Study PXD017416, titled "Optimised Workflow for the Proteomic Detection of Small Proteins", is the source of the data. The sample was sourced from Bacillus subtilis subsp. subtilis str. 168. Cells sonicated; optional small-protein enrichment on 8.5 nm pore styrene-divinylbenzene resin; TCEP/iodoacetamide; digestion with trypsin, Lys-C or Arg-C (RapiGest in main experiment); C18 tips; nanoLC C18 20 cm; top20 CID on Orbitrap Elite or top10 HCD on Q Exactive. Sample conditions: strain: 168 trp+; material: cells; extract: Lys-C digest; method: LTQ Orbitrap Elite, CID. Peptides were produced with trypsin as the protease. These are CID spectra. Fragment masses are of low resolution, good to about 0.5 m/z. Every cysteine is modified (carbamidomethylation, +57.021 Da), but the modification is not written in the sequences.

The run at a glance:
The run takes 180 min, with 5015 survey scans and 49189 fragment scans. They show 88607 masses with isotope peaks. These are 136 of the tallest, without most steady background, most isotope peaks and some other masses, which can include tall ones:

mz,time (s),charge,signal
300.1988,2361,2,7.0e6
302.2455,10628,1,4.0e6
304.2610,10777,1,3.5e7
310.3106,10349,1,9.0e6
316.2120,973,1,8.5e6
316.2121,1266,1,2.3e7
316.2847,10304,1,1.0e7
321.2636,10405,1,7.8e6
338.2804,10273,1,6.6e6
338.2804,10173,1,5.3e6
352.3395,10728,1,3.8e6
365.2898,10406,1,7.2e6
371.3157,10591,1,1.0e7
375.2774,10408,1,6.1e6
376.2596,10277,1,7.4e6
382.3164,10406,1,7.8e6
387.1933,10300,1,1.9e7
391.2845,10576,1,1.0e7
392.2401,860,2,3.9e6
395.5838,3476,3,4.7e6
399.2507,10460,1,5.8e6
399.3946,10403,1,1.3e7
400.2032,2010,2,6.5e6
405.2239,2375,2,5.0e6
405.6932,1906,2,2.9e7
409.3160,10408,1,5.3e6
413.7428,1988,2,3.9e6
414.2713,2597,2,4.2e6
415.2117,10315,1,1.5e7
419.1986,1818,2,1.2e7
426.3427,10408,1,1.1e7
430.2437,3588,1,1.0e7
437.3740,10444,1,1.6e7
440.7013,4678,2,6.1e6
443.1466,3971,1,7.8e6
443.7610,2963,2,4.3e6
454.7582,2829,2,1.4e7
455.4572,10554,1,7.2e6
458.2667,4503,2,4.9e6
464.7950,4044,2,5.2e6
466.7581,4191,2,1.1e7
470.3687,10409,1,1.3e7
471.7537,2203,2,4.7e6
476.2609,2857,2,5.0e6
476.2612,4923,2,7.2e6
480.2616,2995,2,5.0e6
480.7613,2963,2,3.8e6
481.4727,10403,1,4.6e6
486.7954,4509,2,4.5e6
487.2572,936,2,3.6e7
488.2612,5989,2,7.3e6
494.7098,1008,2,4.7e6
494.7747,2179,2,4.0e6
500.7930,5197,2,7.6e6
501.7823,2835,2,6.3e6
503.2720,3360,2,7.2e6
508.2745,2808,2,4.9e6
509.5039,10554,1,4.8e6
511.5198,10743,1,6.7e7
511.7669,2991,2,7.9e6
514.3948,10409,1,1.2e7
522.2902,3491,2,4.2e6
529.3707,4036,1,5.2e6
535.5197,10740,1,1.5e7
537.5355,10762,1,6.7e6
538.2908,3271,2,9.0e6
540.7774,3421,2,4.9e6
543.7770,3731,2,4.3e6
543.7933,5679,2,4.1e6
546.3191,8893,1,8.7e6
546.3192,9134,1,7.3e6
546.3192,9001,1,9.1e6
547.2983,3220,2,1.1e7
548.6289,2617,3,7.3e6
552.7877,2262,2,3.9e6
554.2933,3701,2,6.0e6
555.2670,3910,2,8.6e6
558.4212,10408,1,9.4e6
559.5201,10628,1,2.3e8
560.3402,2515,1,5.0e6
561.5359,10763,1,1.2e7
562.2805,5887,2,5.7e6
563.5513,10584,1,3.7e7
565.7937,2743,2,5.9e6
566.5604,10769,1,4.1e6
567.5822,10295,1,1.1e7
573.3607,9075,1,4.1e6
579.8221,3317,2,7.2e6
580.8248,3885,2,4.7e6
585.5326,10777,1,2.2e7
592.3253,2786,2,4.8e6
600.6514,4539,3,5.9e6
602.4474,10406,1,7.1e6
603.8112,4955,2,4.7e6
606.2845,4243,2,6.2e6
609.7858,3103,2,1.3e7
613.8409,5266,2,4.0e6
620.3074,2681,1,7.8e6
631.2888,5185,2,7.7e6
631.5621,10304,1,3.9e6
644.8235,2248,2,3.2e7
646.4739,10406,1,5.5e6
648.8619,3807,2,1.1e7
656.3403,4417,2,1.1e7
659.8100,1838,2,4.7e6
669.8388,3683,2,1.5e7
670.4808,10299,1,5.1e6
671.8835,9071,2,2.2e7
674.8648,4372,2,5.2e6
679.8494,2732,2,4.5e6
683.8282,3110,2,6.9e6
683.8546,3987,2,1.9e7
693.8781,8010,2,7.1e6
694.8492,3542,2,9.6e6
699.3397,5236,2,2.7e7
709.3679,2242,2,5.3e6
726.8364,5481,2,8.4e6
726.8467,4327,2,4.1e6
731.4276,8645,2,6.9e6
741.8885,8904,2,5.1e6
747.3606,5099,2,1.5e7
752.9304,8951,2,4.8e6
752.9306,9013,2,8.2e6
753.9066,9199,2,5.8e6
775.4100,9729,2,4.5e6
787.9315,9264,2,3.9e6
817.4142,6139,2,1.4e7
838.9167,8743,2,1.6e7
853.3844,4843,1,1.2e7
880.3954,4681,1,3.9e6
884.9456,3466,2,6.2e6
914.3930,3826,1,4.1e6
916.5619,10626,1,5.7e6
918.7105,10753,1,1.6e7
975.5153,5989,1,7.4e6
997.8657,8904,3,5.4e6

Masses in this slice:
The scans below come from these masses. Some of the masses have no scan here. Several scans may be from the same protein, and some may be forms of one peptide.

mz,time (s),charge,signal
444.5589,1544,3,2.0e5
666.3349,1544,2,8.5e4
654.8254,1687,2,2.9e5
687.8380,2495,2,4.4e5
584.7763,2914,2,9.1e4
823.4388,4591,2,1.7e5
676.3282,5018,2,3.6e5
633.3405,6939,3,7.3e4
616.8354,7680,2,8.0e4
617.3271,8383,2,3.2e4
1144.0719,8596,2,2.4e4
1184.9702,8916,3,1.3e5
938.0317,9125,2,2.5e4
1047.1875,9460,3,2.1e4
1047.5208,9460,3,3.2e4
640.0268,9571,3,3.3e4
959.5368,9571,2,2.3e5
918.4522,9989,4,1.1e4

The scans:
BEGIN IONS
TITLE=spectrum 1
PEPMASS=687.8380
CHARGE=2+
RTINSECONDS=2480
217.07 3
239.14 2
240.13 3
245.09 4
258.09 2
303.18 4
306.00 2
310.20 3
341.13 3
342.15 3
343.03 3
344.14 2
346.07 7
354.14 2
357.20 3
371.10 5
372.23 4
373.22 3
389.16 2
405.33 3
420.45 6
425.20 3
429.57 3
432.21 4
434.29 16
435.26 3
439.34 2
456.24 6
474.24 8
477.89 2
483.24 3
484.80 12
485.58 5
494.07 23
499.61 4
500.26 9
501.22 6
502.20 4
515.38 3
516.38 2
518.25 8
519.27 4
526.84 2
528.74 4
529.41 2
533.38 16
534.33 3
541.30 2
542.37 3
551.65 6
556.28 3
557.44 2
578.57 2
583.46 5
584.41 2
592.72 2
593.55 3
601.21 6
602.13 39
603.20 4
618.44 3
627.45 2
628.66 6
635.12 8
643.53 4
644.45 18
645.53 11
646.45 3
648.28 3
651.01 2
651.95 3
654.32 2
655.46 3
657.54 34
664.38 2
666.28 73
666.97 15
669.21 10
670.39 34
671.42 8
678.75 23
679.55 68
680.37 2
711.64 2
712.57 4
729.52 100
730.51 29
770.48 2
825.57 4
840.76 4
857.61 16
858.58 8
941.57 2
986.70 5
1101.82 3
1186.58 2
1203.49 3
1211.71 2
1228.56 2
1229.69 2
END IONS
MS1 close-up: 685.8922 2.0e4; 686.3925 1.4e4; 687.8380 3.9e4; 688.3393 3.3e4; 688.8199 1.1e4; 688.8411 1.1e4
Candidate: [Carbamyl]-ETDEQPVVMRK
ID confidence: 85%
Lower-ranked matches: none found
Fragment annotation: y2+ = 303.18, b3-H2O+ = 371.10, b3+ = 389.16, y3+ = 434.29, y3+ isotope = 435.26, y8-H2O++ = 484.80, y8++ = 494.07, b4-H2O+ = 500.26, y4-H2O+ = 515.38, b4+ = 518.25, y4+ = 533.38, y4+ isotope = 534.33, y10++ = 602.13, parent-H2O++ = 678.75, y6-NH3+ = 712.57, y6+ = 729.52, y6+ isotope = 730.51, y7+ = 857.61, y7+ isotope = 858.58, b8+ = 941.57, y8+ = 986.70, b10+ = 1228.56

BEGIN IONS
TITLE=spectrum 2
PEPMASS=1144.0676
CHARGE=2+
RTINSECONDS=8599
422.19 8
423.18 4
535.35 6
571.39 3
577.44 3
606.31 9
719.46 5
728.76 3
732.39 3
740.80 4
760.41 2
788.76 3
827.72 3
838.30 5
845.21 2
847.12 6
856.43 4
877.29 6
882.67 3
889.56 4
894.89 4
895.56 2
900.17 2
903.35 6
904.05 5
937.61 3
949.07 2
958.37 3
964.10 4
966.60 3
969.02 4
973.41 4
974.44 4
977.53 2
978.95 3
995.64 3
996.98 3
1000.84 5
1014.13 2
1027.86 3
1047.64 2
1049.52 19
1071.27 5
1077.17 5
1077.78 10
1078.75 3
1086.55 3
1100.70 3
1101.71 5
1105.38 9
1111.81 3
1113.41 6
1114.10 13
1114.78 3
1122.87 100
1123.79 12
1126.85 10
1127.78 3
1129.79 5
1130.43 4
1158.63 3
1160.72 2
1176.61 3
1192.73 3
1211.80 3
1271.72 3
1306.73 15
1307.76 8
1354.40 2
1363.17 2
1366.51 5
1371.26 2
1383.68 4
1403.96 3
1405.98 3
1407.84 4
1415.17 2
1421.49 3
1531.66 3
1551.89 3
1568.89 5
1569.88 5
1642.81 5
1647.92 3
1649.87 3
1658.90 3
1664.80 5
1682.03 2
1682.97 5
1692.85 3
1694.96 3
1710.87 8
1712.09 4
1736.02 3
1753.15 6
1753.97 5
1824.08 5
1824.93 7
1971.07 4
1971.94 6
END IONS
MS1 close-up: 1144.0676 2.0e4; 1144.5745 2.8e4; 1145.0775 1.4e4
Candidate: [Carbamyl]-GSYAIALFDNDNRETIFVAK
ID confidence: 90%
Lower-ranked matches: none found
Fragment annotation: b4+ = 422.19, b5+ = 535.35, y5+ = 577.44, b6+ = 606.31, b7+ = 719.46, y9+ = 1077.78, y9+ isotope = 1078.75, y10+ = 1192.73, y11+ = 1306.73, y11+ isotope = 1307.76, y13-NH3+ = 1551.89, y13+ = 1568.89, y13+ isotope = 1569.88, y14+ = 1682.03, b15-H2O+ = 1692.85, b15+ = 1710.87, y15-NH3+ = 1736.02, b16+ = 1824.08, b17+ = 1971.07, b17+ isotope = 1971.94

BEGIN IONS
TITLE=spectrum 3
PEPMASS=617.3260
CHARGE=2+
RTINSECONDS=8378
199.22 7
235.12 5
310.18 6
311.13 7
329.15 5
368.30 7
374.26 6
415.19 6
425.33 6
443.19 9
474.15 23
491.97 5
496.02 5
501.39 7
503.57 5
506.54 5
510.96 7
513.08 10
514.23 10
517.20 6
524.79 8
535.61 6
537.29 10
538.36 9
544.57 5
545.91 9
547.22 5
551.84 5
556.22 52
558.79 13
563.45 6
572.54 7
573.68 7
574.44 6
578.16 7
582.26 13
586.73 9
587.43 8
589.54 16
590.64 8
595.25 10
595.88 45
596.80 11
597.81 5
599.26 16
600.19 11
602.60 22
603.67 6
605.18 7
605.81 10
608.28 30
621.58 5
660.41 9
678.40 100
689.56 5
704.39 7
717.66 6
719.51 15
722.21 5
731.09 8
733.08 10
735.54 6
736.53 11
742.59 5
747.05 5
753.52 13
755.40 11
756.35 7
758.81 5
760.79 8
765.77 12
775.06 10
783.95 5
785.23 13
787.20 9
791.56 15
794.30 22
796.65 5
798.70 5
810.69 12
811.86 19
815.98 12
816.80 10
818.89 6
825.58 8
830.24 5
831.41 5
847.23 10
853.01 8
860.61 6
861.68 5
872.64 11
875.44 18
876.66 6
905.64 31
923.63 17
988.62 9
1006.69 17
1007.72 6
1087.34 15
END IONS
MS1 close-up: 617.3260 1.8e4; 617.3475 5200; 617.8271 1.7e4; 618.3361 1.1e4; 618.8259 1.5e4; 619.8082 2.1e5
Candidate: [Carbamyl]-NGIDIGFDLVK
ID confidence: 80%
Lower-ranked matches: none found
Fragment annotation: b3-H2O+ = 310.18, a4+ = 415.19, b4+ = 443.19, y4+ = 474.15, b5+ = 556.22, b6-H2O+ = 595.25, parent-H2O++ = 608.28, y6-H2O+ = 660.41, y6+ = 678.40, y7+ = 791.56, b8+ = 875.44, b9+ = 988.62, b10+ = 1087.34

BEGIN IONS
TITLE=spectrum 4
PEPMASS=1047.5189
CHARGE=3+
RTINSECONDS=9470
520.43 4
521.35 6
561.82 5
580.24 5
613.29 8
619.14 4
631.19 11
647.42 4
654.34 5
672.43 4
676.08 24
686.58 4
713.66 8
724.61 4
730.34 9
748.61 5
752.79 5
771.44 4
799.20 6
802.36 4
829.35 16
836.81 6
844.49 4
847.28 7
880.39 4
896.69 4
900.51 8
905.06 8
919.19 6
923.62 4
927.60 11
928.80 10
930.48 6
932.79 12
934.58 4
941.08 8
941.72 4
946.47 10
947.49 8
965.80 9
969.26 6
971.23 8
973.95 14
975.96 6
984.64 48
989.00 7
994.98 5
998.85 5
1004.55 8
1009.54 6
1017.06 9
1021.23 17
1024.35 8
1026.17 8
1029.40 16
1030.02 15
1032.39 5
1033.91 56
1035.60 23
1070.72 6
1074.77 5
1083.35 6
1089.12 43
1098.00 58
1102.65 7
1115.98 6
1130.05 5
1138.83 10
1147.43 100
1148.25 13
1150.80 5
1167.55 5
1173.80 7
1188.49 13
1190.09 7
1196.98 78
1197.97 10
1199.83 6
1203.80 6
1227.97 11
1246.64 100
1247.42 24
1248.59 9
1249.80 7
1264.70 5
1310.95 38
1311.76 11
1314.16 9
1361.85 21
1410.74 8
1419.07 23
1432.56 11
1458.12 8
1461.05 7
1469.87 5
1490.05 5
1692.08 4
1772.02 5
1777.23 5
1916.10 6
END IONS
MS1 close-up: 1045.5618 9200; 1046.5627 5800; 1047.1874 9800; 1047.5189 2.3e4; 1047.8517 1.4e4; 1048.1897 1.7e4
Candidate: SDTDTEVVVQVIEQFVN[Deamidated]GGLETEEAFRK
ID confidence: 90%
Lower-ranked matches: SDTDTEVVVQVIEQ[Deamidated]FVNGGLETEEAFRK (5%)
The site of the modification is ambiguous.
Fragment annotation under the best match: y4+ = 521.35, y9++ = 561.82, b6-H2O+ = 631.19, b7-H2O+ = 730.34, b8-H2O+ = 829.35, b8+ = 847.28, y7+ = 880.39, b9+ = 946.47, y17++ = 984.64, y8+ = 1009.54, y18++ = 1033.91, y19-H2O++ = 1089.12, y19++ = 1098.00, y20-H2O++ = 1138.83, y20++ = 1147.43, y21++ = 1196.98, b24++ or y23++ = 1310.95, y24++ = 1361.85, y25++ = 1419.07, y13-H2O+ = 1432.56, y26++ = 1469.87

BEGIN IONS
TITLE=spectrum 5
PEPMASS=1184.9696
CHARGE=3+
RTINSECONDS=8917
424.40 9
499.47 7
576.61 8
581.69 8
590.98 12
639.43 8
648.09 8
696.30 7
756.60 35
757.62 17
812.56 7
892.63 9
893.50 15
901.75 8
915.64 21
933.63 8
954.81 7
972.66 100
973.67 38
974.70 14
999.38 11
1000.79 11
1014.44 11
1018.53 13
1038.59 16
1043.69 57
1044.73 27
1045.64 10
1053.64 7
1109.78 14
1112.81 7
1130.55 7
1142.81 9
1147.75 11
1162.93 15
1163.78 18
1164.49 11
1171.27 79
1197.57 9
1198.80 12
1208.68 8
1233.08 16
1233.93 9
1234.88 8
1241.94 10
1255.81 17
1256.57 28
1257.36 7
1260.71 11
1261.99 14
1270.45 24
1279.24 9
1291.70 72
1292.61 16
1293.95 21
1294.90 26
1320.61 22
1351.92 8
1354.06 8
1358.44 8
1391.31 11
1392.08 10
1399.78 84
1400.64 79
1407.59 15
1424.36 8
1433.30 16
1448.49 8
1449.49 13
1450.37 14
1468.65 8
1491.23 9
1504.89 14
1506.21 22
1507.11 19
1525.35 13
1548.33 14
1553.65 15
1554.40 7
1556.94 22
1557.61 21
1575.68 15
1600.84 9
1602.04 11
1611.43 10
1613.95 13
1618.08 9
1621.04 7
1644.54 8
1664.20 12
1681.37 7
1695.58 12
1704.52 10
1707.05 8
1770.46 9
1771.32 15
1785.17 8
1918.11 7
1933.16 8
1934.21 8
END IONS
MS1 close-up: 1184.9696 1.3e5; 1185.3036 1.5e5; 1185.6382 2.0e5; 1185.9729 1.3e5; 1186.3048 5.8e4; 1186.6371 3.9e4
Candidate: [Carbamyl]-ALTITNVPGSTLSREADYTLLLHAGPEIAVASTK
ID confidence: 35%
Lower-ranked matches: none found
Fragment annotation: b4-H2O+ = 424.40, b10++ = 499.47, y12++ = 590.98, b6-H2O+ = 639.43, b7+ = 756.60, b7+ isotope = 757.62, y17++ or b9-H2O+ = 892.63, y9+ = 915.64, y27+++ = 933.63, y10+ = 972.66, y10+ isotope = 973.67, y11+ = 1043.69, y11+ isotope = 1044.73, y22++ = 1171.27, b23++ = 1255.81, y13+ = 1293.95, y29++ = 1506.21, y16+ = 1621.04, b32-H2O++ = 1644.54, b18+ = 1933.16, b18+ isotope = 1934.21

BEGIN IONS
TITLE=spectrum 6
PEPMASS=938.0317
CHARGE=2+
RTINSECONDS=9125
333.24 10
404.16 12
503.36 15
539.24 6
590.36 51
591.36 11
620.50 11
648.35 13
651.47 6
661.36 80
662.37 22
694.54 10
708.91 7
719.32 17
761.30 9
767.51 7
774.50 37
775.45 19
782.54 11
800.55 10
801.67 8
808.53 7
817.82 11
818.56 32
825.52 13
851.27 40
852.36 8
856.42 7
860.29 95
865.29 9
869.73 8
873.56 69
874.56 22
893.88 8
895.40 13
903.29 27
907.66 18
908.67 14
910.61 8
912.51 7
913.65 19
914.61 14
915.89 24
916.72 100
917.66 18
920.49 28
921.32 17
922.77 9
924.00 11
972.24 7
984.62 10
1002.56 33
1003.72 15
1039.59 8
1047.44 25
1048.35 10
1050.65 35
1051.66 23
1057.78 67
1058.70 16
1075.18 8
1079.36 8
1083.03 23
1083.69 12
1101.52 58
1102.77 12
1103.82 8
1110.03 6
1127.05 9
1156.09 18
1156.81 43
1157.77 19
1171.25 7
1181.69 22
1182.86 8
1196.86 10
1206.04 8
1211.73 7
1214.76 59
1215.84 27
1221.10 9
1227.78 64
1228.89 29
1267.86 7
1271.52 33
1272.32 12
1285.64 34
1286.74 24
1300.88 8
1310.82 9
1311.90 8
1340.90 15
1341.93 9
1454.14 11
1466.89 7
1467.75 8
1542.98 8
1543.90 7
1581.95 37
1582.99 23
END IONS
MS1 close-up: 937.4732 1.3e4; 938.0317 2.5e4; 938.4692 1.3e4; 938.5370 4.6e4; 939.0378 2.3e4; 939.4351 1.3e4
Candidate: AYTAQIAVLAVLASVAADK
ID confidence: 99%
Lower-ranked matches: none found
Fragment annotation: y3+ = 333.24, y4+ = 404.16, y5+ = 503.36, y6+ = 590.36, y6+ isotope = 591.36, b6+ = 648.35, y7+ = 661.36, y7+ isotope = 662.37, b7+ = 719.32, y8+ = 774.50, y8+ isotope = 775.45, b8-H2O+ = 800.55, b8+ = 818.56, y9+ = 873.56, y9+ isotope = 874.56, b9-H2O+ = 913.65, b9-H2O+ isotope = 914.61, b10-H2O+ = 984.62, b10+ = 1002.56, b10+ isotope = 1003.72, y11+ = 1057.78, y11+ isotope = 1058.70, b11-H2O+ = 1083.69, y12+ = 1156.81, y12+ isotope = 1157.77, b12+ = 1214.76, b12+ isotope = 1215.84, y13+ = 1227.78, y13+ isotope = 1228.89, b13-H2O+ = 1267.86, y14+ = 1340.90, y14+ isotope = 1341.93, b16+ = 1542.98, b16+ isotope = 1543.90

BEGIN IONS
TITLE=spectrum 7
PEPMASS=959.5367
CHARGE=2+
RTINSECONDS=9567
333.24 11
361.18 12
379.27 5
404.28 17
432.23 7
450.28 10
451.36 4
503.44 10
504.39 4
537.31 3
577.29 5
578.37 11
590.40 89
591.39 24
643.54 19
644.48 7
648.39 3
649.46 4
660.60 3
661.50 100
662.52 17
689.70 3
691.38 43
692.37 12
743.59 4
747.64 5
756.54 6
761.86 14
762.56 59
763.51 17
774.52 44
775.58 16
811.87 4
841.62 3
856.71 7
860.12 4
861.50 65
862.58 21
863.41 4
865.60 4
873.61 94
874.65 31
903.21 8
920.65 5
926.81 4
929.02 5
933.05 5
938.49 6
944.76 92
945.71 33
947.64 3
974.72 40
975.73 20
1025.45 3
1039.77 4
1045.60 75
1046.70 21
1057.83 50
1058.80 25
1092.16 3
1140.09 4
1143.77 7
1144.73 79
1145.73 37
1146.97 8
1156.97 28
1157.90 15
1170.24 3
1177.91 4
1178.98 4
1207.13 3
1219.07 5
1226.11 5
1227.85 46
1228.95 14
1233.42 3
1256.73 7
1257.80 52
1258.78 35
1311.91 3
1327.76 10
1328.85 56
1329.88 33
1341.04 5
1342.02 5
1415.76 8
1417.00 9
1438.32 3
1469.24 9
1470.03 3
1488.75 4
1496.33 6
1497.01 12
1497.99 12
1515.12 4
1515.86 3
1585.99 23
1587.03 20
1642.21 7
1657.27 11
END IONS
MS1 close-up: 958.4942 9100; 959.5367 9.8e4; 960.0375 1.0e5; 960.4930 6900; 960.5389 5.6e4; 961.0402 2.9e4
Compared with scan 6, this peptide measures about 43.01 Da heavier. The peaks in common include that scan's y6+, y7+, y8+, y9+, y11+, y12+, y13+ and y14+. Moved by the same mass: scan 6's b6+ to 691.38, b7+ to 762.56, b8+ to 861.50, b10+ to 1045.60, b12+ to 1257.80.
Candidate: [Carbamyl]-AYTAQIAVLAVLASVAADK
ID confidence: 90%
Lower-ranked matches: none found
Fragment annotation: y3+ = 333.24, b3-H2O+ = 361.18, b3+ = 379.27, y4+ = 404.28, b4-H2O+ = 432.23, b4+ = 450.28, b4+ isotope = 451.36, y5+ = 503.44, y5+ isotope = 504.39, b5+ = 578.37, y6+ = 590.40, y6+ isotope = 591.39, y7+ = 661.50, y7+ isotope = 662.52, b6+ = 691.38, b6+ isotope = 692.37, y8-H2O+ = 756.54, b7+ = 762.56, b7+ isotope = 763.51, y8+ = 774.52, y8+ isotope = 775.58, b8+ = 861.50, b8+ isotope = 862.58, y9+ = 873.61, y9+ isotope = 874.65, y10+ = 944.76, y10+ isotope = 945.71, b9+ = 974.72, b9+ isotope = 975.73, y11-H2O+ = 1039.77, b10+ = 1045.60, b10+ isotope = 1046.70, y11+ = 1057.83, y11+ isotope = 1058.80, b11+ = 1144.73, b11+ isotope = 1145.73, y12+ = 1156.97, y12+ isotope = 1157.90, y13+ = 1227.85, y13+ isotope = 1228.95, b12+ = 1257.80, b12+ isotope = 1258.78, b13-NH3+ = 1311.91, b13+ = 1328.85, b13+ isotope = 1329.88, y14+ = 1341.04, y14+ isotope = 1342.02, b14+ = 1415.76, b15-H2O+ = 1497.01, b15-H2O+ isotope = 1497.99, b16+ = 1585.99, b16+ isotope = 1587.03

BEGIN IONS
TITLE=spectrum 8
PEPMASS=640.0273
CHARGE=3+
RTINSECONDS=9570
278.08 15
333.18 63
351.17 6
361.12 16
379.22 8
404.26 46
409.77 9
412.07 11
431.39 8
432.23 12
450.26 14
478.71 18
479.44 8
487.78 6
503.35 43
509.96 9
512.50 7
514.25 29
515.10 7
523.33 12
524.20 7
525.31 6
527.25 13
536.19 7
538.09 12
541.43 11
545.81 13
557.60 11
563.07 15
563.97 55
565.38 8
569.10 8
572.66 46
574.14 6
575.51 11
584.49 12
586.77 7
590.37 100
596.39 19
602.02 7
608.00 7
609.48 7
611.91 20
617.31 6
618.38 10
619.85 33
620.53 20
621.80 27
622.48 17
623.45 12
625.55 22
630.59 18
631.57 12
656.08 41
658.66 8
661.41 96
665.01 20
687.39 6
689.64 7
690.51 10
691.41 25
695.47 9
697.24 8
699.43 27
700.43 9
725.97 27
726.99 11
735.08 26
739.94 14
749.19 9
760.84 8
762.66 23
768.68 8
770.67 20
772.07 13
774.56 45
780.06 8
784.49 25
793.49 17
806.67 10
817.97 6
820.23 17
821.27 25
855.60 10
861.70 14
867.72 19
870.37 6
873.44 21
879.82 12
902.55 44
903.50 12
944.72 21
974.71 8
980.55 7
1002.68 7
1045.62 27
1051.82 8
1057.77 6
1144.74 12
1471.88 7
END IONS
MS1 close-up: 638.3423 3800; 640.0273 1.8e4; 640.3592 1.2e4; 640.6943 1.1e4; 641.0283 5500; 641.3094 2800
Same neutral mass as scan 7, at another charge and at about the same time. Recurring here: scan 7's y4+, y5+, y6+, y7+, y8+, y9+, y10+ and y11+.
Candidate: [Carbamyl]-AYTAQIAVLAVLASVAADK
ID confidence: 85%
Lower-ranked matches: none found
Fragment annotation: b2+ = 278.08, y3+ = 333.18, a3+ = 351.17, b3+ = 379.22, y4+ = 404.26, b4-H2O+ = 432.23, b4+ = 450.26, b9++ = 487.78, y5+ = 503.35, b10++ = 523.33, b11-H2O++ = 563.97, b11++ = 572.66, y6+ = 590.37, b12-H2O++ = 620.53, b13-H2O++ = 656.08, y7+ = 661.41, b13++ = 665.01, b6+ = 691.41, b14-H2O++ = 699.43, y15++ = 735.08, b15-H2O++ = 749.19, y16++ = 770.67, y8+ = 774.56, b16-H2O++ = 784.49, b16++ = 793.49, b17-H2O++ = 820.23, y17++ = 821.27, y9+ = 873.44, y18++ = 902.55, y10+ = 944.72, b9+ = 974.71, b10+ = 1045.62, y11+ = 1057.77, b11+ = 1144.74

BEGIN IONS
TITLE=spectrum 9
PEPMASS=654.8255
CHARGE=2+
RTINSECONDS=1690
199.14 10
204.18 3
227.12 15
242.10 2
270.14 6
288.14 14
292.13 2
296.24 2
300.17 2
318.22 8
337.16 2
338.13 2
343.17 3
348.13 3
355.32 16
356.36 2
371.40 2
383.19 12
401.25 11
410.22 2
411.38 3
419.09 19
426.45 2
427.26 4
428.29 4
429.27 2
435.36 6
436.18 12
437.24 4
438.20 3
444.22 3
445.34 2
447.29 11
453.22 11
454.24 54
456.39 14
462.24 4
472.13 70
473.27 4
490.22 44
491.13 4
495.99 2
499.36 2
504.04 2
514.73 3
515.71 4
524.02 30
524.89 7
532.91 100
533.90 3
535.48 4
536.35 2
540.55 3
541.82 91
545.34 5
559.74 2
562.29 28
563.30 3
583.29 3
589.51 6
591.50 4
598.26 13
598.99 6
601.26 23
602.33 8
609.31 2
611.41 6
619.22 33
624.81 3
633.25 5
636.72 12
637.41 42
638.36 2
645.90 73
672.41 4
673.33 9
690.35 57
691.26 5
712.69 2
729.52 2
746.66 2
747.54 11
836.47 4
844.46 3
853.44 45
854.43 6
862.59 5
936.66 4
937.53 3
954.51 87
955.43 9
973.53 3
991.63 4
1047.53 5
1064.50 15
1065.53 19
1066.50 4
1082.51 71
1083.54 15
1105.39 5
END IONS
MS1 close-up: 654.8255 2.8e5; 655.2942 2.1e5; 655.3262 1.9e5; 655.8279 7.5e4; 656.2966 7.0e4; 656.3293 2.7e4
Candidate: IIQTYQDENGK
ID confidence: 99%
Lower-ranked matches: none found
Fragment annotation: a2+ = 199.14, y2+ = 204.18, b2+ = 227.12, y3-H2O+ = 300.17, y3+ = 318.22, b3+ = 355.32, b3+ isotope = 356.36, y4+ = 447.29, b4+ = 456.39, y9++ = 541.82, y5-NH3+ = 545.34, y5+ = 562.29, y5+ isotope = 563.30, y10++ = 598.26, parent-H2O++ = 645.90, y6-H2O+ = 672.41, y6-NH3+ = 673.33, y6+ = 690.35, y6+ isotope = 691.26, b6-H2O+ = 729.52, b6+ = 747.54, y7-NH3+ = 836.47, b7-H2O+ = 844.46, y7+ = 853.44, y7+ isotope = 854.43, b7+ = 862.59, y8+ = 954.51, y8+ isotope = 955.43, b8-H2O+ = 973.53, b8+ = 991.63, y9-H2O+ = 1064.50, y9-NH3+ = 1065.53, y9-NH3+ isotope = 1066.50, y9+ = 1082.51, y9+ isotope = 1083.54

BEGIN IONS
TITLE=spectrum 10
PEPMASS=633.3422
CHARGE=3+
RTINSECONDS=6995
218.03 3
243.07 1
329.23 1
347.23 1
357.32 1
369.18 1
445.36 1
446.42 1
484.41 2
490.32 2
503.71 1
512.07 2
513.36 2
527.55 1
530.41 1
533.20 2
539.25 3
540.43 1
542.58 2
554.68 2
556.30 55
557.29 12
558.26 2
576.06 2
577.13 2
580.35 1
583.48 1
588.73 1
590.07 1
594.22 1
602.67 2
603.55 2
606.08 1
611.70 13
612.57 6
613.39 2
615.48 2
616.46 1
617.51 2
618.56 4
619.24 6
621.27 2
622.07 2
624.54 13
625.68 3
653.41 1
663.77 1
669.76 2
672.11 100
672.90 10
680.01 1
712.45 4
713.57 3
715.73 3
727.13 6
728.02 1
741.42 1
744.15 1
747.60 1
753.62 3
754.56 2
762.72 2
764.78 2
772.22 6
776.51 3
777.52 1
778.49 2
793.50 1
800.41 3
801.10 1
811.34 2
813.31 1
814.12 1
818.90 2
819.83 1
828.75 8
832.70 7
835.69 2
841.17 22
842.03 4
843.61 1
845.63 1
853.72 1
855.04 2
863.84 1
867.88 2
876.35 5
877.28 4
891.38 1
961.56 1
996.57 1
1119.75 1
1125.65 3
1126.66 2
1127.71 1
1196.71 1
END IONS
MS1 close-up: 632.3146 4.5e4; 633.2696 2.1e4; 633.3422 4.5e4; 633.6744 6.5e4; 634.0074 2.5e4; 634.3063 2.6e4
Candidate: [Carbamyl]-GRIADLREVVDANVEAK
ID confidence: 80%
Lower-ranked matches: none found
Fragment annotation: y2+ = 218.03, b5-NH3+ = 539.25, b5-NH3+ isotope = 540.43, b5+ = 556.30, b5+ isotope = 557.29, y11++ = 615.48, y12++ = 672.11, b13++ = 727.13, b14++ = 776.51, b15++ = 841.17

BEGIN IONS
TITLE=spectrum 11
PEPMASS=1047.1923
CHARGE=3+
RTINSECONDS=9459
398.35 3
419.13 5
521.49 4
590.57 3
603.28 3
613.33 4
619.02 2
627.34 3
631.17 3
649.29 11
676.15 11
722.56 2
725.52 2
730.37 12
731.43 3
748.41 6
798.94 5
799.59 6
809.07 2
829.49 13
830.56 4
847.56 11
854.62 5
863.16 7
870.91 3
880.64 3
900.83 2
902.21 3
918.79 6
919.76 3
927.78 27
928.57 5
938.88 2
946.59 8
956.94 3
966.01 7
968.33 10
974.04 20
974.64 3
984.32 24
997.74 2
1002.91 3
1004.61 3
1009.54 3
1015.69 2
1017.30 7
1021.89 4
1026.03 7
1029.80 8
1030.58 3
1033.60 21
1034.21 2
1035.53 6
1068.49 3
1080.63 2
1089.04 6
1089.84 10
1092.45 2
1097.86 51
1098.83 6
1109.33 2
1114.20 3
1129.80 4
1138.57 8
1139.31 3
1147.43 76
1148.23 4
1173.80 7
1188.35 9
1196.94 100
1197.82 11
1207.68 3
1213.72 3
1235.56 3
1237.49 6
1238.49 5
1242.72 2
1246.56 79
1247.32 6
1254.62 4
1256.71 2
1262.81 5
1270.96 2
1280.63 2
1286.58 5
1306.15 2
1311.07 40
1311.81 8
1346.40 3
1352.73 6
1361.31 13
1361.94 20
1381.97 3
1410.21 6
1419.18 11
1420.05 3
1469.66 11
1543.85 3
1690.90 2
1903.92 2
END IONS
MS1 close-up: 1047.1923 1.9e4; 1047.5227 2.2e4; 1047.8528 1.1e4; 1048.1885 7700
Against scan 4, the neutral mass is about 0.98 Da lighter. The peaks in common include scan 4's y4+, y7+, y17++, y18++, y19++, y20++, y21++ and y26++.
Candidate: SDTDTEVVVQVIEQFVNGGLETEEAFRK
ID confidence: 90%
Lower-ranked matches: none found
Fragment annotation: b4+ = 419.13, y4+ = 521.49, b6+ = 649.29, y12++ = 676.15, b7-H2O+ = 730.37, b7-H2O+ isotope = 731.43, b7+ = 748.41, b8-H2O+ = 829.49, b8-H2O+ isotope = 830.56, b8+ = 847.56, y15++ = 863.16, y7+ = 880.64, y16++ = 927.78, b9+ = 946.59, y26-H2O+++ = 974.04, y17++ = 984.32, y18++ = 1033.60, y19++ = 1097.86, y20++ = 1147.43, b11+ = 1173.80, y21++ = 1196.94, y22++ = 1246.56, y23++ = 1311.07, y24++ = 1361.31, y25++ or b26++ = 1419.18, y26++ = 1469.66, b14+ = 1543.85, b15+ = 1690.90, b17+ = 1903.92

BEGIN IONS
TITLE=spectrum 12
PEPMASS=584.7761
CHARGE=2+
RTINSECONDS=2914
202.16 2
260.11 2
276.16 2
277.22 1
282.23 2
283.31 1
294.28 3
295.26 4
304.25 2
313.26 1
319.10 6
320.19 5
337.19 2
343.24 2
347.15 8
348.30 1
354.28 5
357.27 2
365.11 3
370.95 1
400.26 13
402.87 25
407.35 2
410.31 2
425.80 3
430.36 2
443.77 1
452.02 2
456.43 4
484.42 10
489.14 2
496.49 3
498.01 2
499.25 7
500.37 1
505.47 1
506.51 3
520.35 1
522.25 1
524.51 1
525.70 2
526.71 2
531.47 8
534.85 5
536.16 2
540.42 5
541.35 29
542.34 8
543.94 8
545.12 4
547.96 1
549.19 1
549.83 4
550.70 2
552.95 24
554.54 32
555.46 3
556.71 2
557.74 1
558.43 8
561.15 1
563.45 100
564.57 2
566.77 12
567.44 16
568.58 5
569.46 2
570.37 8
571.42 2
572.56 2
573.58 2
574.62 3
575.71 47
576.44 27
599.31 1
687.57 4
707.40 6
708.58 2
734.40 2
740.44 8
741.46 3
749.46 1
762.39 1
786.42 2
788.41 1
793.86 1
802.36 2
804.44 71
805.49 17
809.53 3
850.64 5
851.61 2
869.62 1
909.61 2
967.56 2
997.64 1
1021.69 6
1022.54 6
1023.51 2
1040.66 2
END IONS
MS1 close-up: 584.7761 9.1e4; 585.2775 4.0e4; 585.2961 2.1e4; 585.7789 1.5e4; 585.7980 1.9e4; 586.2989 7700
Candidate: [Carbamyl]-GTYPHYM[Oxidation]LK
ID confidence: 75%
Lower-ranked matches: none found
Fragment annotation: b2+ = 202.16, b3-H2O+ = 347.15, y5++ = 354.28, b3+ = 365.11, y6++ = 402.87, y7++ = 484.42, y8++ = 534.85, y4+ = 570.37, y4+ isotope = 571.42, parent-H2O++ = 575.71, y5+ = 707.40, y5+ isotope = 708.58, y6+ = 804.44, y6+ isotope = 805.49, y7+ = 967.56

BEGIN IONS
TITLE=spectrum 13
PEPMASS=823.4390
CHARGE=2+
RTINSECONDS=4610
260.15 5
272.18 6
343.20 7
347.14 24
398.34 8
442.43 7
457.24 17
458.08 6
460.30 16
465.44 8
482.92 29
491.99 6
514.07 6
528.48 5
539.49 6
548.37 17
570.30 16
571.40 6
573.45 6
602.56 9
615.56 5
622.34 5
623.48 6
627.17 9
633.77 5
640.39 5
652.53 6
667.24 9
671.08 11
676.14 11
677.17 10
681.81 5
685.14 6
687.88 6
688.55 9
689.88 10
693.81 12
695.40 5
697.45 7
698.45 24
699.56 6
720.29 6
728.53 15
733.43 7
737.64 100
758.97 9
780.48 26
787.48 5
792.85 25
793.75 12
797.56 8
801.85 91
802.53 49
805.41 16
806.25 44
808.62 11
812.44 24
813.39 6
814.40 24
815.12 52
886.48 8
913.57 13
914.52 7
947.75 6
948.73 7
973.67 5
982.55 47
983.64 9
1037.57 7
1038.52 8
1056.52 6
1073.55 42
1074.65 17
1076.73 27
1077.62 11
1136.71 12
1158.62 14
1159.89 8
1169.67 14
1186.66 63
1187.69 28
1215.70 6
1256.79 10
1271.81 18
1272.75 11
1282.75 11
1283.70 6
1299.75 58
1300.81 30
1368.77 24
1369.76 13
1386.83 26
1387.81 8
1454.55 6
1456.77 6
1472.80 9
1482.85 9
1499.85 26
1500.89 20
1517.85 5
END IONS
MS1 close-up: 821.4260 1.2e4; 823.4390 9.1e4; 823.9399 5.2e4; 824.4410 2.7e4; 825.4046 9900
Candidate: [Carbamyl]-EVAARGANTCIISLK
ID confidence: 90%
Lower-ranked matches: none found
Fragment annotation: y2+ = 260.15, b2+ = 272.18, b3+ = 343.20, y4-H2O+ = 442.43, y4+ = 460.30, b5+ = 570.30, b5+ isotope = 571.40, y5+ = 573.45, y12++ = 652.53, y13++ = 687.88, b7+ = 698.45, b7+ isotope = 699.56, y6+ = 733.43, y14++ = 737.64, b8+ = 812.44, b8+ isotope = 813.39, parent-H2O++ = 814.40, b9+ = 913.57, b9+ isotope = 914.52, y8+ = 948.73, b10-NH3+ = 1056.52, b10+ = 1073.55, b10+ isotope = 1074.65, y10+ = 1076.73, y10+ isotope = 1077.62, a11+ = 1158.62, b11-NH3+ = 1169.67, b11+ = 1186.66, b11+ isotope = 1187.69, y11-NH3+ = 1215.70, b12-NH3+ = 1282.75, b12-NH3+ isotope = 1283.70, b12+ = 1299.75, b12+ isotope = 1300.81, b13-H2O+ = 1368.77, b13+ = 1386.83, b13+ isotope = 1387.81, b14-NH3+ = 1482.85, b14+ = 1499.85, b14+ isotope = 1500.89

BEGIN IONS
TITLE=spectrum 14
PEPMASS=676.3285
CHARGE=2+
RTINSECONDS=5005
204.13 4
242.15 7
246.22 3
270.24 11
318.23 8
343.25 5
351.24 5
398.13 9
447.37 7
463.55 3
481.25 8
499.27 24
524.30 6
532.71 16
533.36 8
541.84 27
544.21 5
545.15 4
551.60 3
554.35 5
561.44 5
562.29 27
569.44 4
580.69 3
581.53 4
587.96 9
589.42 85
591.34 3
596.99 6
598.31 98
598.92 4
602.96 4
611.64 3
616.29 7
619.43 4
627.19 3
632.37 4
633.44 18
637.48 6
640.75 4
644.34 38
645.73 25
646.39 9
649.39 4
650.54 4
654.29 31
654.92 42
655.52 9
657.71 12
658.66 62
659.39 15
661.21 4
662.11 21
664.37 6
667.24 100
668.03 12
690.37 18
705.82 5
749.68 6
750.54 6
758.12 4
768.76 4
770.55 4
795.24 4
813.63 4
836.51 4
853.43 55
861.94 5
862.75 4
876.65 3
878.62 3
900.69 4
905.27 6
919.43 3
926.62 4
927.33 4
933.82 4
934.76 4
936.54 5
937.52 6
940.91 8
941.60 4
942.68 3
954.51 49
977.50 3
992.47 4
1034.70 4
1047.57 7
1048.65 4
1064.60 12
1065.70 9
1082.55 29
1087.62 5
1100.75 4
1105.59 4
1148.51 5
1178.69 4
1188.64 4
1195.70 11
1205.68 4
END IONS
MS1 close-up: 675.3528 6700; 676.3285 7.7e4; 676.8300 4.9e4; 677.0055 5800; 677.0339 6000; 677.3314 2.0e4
Relative to scan 9, this peptide measures about 43.01 Da heavier. The peaks in common include that scan's y4+, y5+, y6+, y7+, y8+, y9+, y9++ and y10++. Shifted by that mass: scan 9's b2+ to 270.24, b4+ to 499.27.
Candidate: [Carbamyl]-IIQTYQDENGK
ID confidence: 85%
Lower-ranked matches: none found
Fragment annotation: y2+ = 204.13, a2+ = 242.15, b2+ = 270.24, y3+ = 318.23, y4+ = 447.37, b4-H2O+ = 481.25, b4+ = 499.27, y9++ = 541.84, y5-H2O+ = 544.21, y5+ = 562.29, y10-H2O++ = 589.42, y10++ = 598.31, b5-H2O+ = 644.34, parent-H2O++ = 667.24, y6+ = 690.37, y7+ = 853.43, y8-H2O+ = 936.54, y8-NH3+ = 937.52, y8+ = 954.51, y9-H2O+ = 1064.60, y9-H2O+ isotope = 1065.70, y9+ = 1082.55, b9+ = 1148.51, y10-NH3+ = 1178.69, b10-NH3+ = 1188.64, y10+ = 1195.70, b10+ = 1205.68

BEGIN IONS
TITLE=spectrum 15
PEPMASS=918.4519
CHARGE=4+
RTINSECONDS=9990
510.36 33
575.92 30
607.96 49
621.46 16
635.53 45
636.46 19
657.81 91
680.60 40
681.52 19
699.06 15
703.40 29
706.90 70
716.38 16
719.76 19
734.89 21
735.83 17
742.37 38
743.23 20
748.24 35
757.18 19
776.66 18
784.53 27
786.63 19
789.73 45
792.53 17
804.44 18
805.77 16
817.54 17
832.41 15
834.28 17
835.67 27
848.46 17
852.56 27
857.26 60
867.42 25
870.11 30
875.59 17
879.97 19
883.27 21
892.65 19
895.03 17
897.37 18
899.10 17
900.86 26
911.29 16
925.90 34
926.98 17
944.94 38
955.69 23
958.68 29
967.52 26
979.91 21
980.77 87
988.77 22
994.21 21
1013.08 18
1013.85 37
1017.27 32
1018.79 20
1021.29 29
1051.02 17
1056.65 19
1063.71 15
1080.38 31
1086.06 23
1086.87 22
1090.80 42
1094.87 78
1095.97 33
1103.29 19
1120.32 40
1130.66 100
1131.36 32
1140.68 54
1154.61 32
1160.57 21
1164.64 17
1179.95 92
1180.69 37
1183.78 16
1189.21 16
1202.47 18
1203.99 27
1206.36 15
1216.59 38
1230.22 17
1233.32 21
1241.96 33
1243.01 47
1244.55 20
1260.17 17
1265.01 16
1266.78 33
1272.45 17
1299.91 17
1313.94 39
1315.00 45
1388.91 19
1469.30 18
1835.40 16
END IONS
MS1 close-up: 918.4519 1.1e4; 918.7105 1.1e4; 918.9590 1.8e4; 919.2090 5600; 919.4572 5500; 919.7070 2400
Candidate: SPLLVGLGDTFNVVASDAMAMLQVTNEYVELMDK
ID confidence: 90%
Lower-ranked matches: none found
Fragment annotation: y10++ = 621.46, y5+ = 635.53, y5+ isotope = 636.46, b7+ = 680.60, b7+ isotope = 681.52, y14++ = 857.26, b18-H2O++ = 870.11, y15++ = 892.65, b19++ = 944.94, y18++ = 1051.02, y19++ = 1094.87, y9+ = 1140.68, y21++ = 1179.95, b13+ = 1313.94

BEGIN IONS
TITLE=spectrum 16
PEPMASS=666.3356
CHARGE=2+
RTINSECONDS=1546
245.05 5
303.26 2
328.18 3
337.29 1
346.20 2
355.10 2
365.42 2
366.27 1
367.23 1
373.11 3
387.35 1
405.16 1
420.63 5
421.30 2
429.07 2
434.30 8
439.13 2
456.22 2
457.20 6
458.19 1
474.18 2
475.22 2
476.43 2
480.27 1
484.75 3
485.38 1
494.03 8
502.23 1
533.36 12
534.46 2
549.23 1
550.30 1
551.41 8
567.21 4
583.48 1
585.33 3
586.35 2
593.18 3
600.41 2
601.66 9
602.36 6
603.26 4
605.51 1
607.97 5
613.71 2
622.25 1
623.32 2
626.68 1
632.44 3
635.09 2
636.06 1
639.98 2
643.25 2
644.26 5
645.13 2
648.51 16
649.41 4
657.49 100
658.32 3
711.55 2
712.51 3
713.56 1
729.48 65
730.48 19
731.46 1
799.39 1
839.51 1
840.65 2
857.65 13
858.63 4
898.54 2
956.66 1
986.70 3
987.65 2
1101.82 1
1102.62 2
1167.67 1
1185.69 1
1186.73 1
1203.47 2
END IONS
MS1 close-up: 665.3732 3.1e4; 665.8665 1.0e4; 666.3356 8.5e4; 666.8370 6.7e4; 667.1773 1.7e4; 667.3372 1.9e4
Against scan 1, this peptide measures about 43.00 Da lighter. Shared peaks include scan 1's y3+, y4+, y6+, y7+, y8+, y8++ and y10++.
Candidate: ETDEQPVVMRK
ID confidence: 99%
Lower-ranked matches: none found
Fragment annotation: b3-H2O+ = 328.18, y3+ = 434.30, b4-H2O+ = 457.20, b4-H2O+ isotope = 458.19, y8++ = 494.03, y4+ = 533.36, y4+ isotope = 534.46, y9++ = 551.41, b5-H2O+ = 585.33, b5-H2O+ isotope = 586.35, y10++ = 601.66, b5+ = 603.26, y5+ = 632.44, parent-H2O++ = 657.49, y6-NH3+ = 712.51, y6-NH3+ isotope = 713.56, y6+ = 729.48, y6+ isotope = 730.48, y7+ = 857.65, y7+ isotope = 858.63, y8+ = 986.70, y8+ isotope = 987.65

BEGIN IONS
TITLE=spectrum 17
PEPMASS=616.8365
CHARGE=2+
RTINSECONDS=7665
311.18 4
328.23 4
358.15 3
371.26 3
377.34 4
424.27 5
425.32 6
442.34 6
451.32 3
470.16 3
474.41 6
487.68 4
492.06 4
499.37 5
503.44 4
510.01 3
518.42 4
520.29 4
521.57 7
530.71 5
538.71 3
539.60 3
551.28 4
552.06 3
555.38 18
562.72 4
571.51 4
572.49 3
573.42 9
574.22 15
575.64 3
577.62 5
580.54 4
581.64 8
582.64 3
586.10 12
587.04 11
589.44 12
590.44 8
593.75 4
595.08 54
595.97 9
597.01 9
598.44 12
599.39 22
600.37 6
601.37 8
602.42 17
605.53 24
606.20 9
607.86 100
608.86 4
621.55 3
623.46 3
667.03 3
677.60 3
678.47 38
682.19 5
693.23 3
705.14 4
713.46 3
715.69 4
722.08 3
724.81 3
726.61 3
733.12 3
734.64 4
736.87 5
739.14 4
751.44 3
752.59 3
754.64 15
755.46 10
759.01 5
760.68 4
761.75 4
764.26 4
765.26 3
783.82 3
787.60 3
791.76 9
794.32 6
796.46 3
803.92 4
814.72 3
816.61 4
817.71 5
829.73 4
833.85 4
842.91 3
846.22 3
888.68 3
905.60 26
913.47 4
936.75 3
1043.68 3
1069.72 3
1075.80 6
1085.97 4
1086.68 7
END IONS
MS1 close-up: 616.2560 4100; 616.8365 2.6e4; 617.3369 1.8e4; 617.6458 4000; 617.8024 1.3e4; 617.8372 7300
Candidate: [Carbamyl]-NGINIGFDLVK
ID confidence: 85%
Lower-ranked matches: none found
Fragment annotation: b3-NH3+ = 311.18, b3+ = 328.23, b4-H2O+ = 424.27, b4-NH3+ = 425.32, b4+ = 442.34, y4+ = 474.41, b5+ = 555.38, parent-H2O++ = 607.86, y6+ = 678.47, y8+ = 905.60, b10+ = 1086.68

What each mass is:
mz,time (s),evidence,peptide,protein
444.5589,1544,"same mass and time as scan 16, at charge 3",ETDEQPVVMRK,glmS
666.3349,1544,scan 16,ETDEQPVVMRK,glmS
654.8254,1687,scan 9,IIQTYQDENGK,glmS
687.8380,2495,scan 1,[Carbamyl]-ETDEQPVVMRK,glmS
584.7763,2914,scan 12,[Carbamyl]-GTYPHYM[Oxidation]LK (uncertain),"glmS, if the peptide is right"
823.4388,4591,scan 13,[Carbamyl]-EVAARGANTCIISLK,glmS
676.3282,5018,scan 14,[Carbamyl]-IIQTYQDENGK,glmS
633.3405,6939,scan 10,[Carbamyl]-GRIADLREVVDANVEAK (uncertain),"glmS, if the peptide is right"
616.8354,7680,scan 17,[Carbamyl]-NGINIGFDLVK,glmS
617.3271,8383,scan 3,[Carbamyl]-NGIDIGFDLVK (uncertain),"glmS (or a close relative), if the peptide is right"
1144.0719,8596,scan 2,[Carbamyl]-GSYAIALFDNDNRETIFVAK,glmS
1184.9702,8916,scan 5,[Carbamyl]-ALTITNVPGSTLSREADYTLLLHAGPEIAVASTK (only a guess),"glmS, if the peptide is right"
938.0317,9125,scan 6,AYTAQIAVLAVLASVAADK,glmS
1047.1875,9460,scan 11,SDTDTEVVVQVIEQFVNGGLETEEAFRK,glmS
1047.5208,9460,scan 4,SDTDTEVVVQVIEQFVN[Deamidated]GGLETEEAFRK (site uncertain),glmS
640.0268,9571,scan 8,[Carbamyl]-AYTAQIAVLAVLASVAADK,glmS
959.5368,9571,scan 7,[Carbamyl]-AYTAQIAVLAVLASVAADK,glmS
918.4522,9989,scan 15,SPLLVGLGDTFNVVASDAMAMLQVTNEYVELMDK,glmS

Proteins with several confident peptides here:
- Scans 1, 2, 4, 6, 7, 8, 9, 11, 13, 14, 15, 16 and 17: 8 peptides of Glutamine--fructose-6-phosphate aminotransferase [isomerizing] (glmS, P0CI73). These scans cover residues 120-147, 154-173, 176-209, 255-276, 401-430 and 531-545 of its 600 residues. Scans 3, 5, 10 and 12 may belong here too.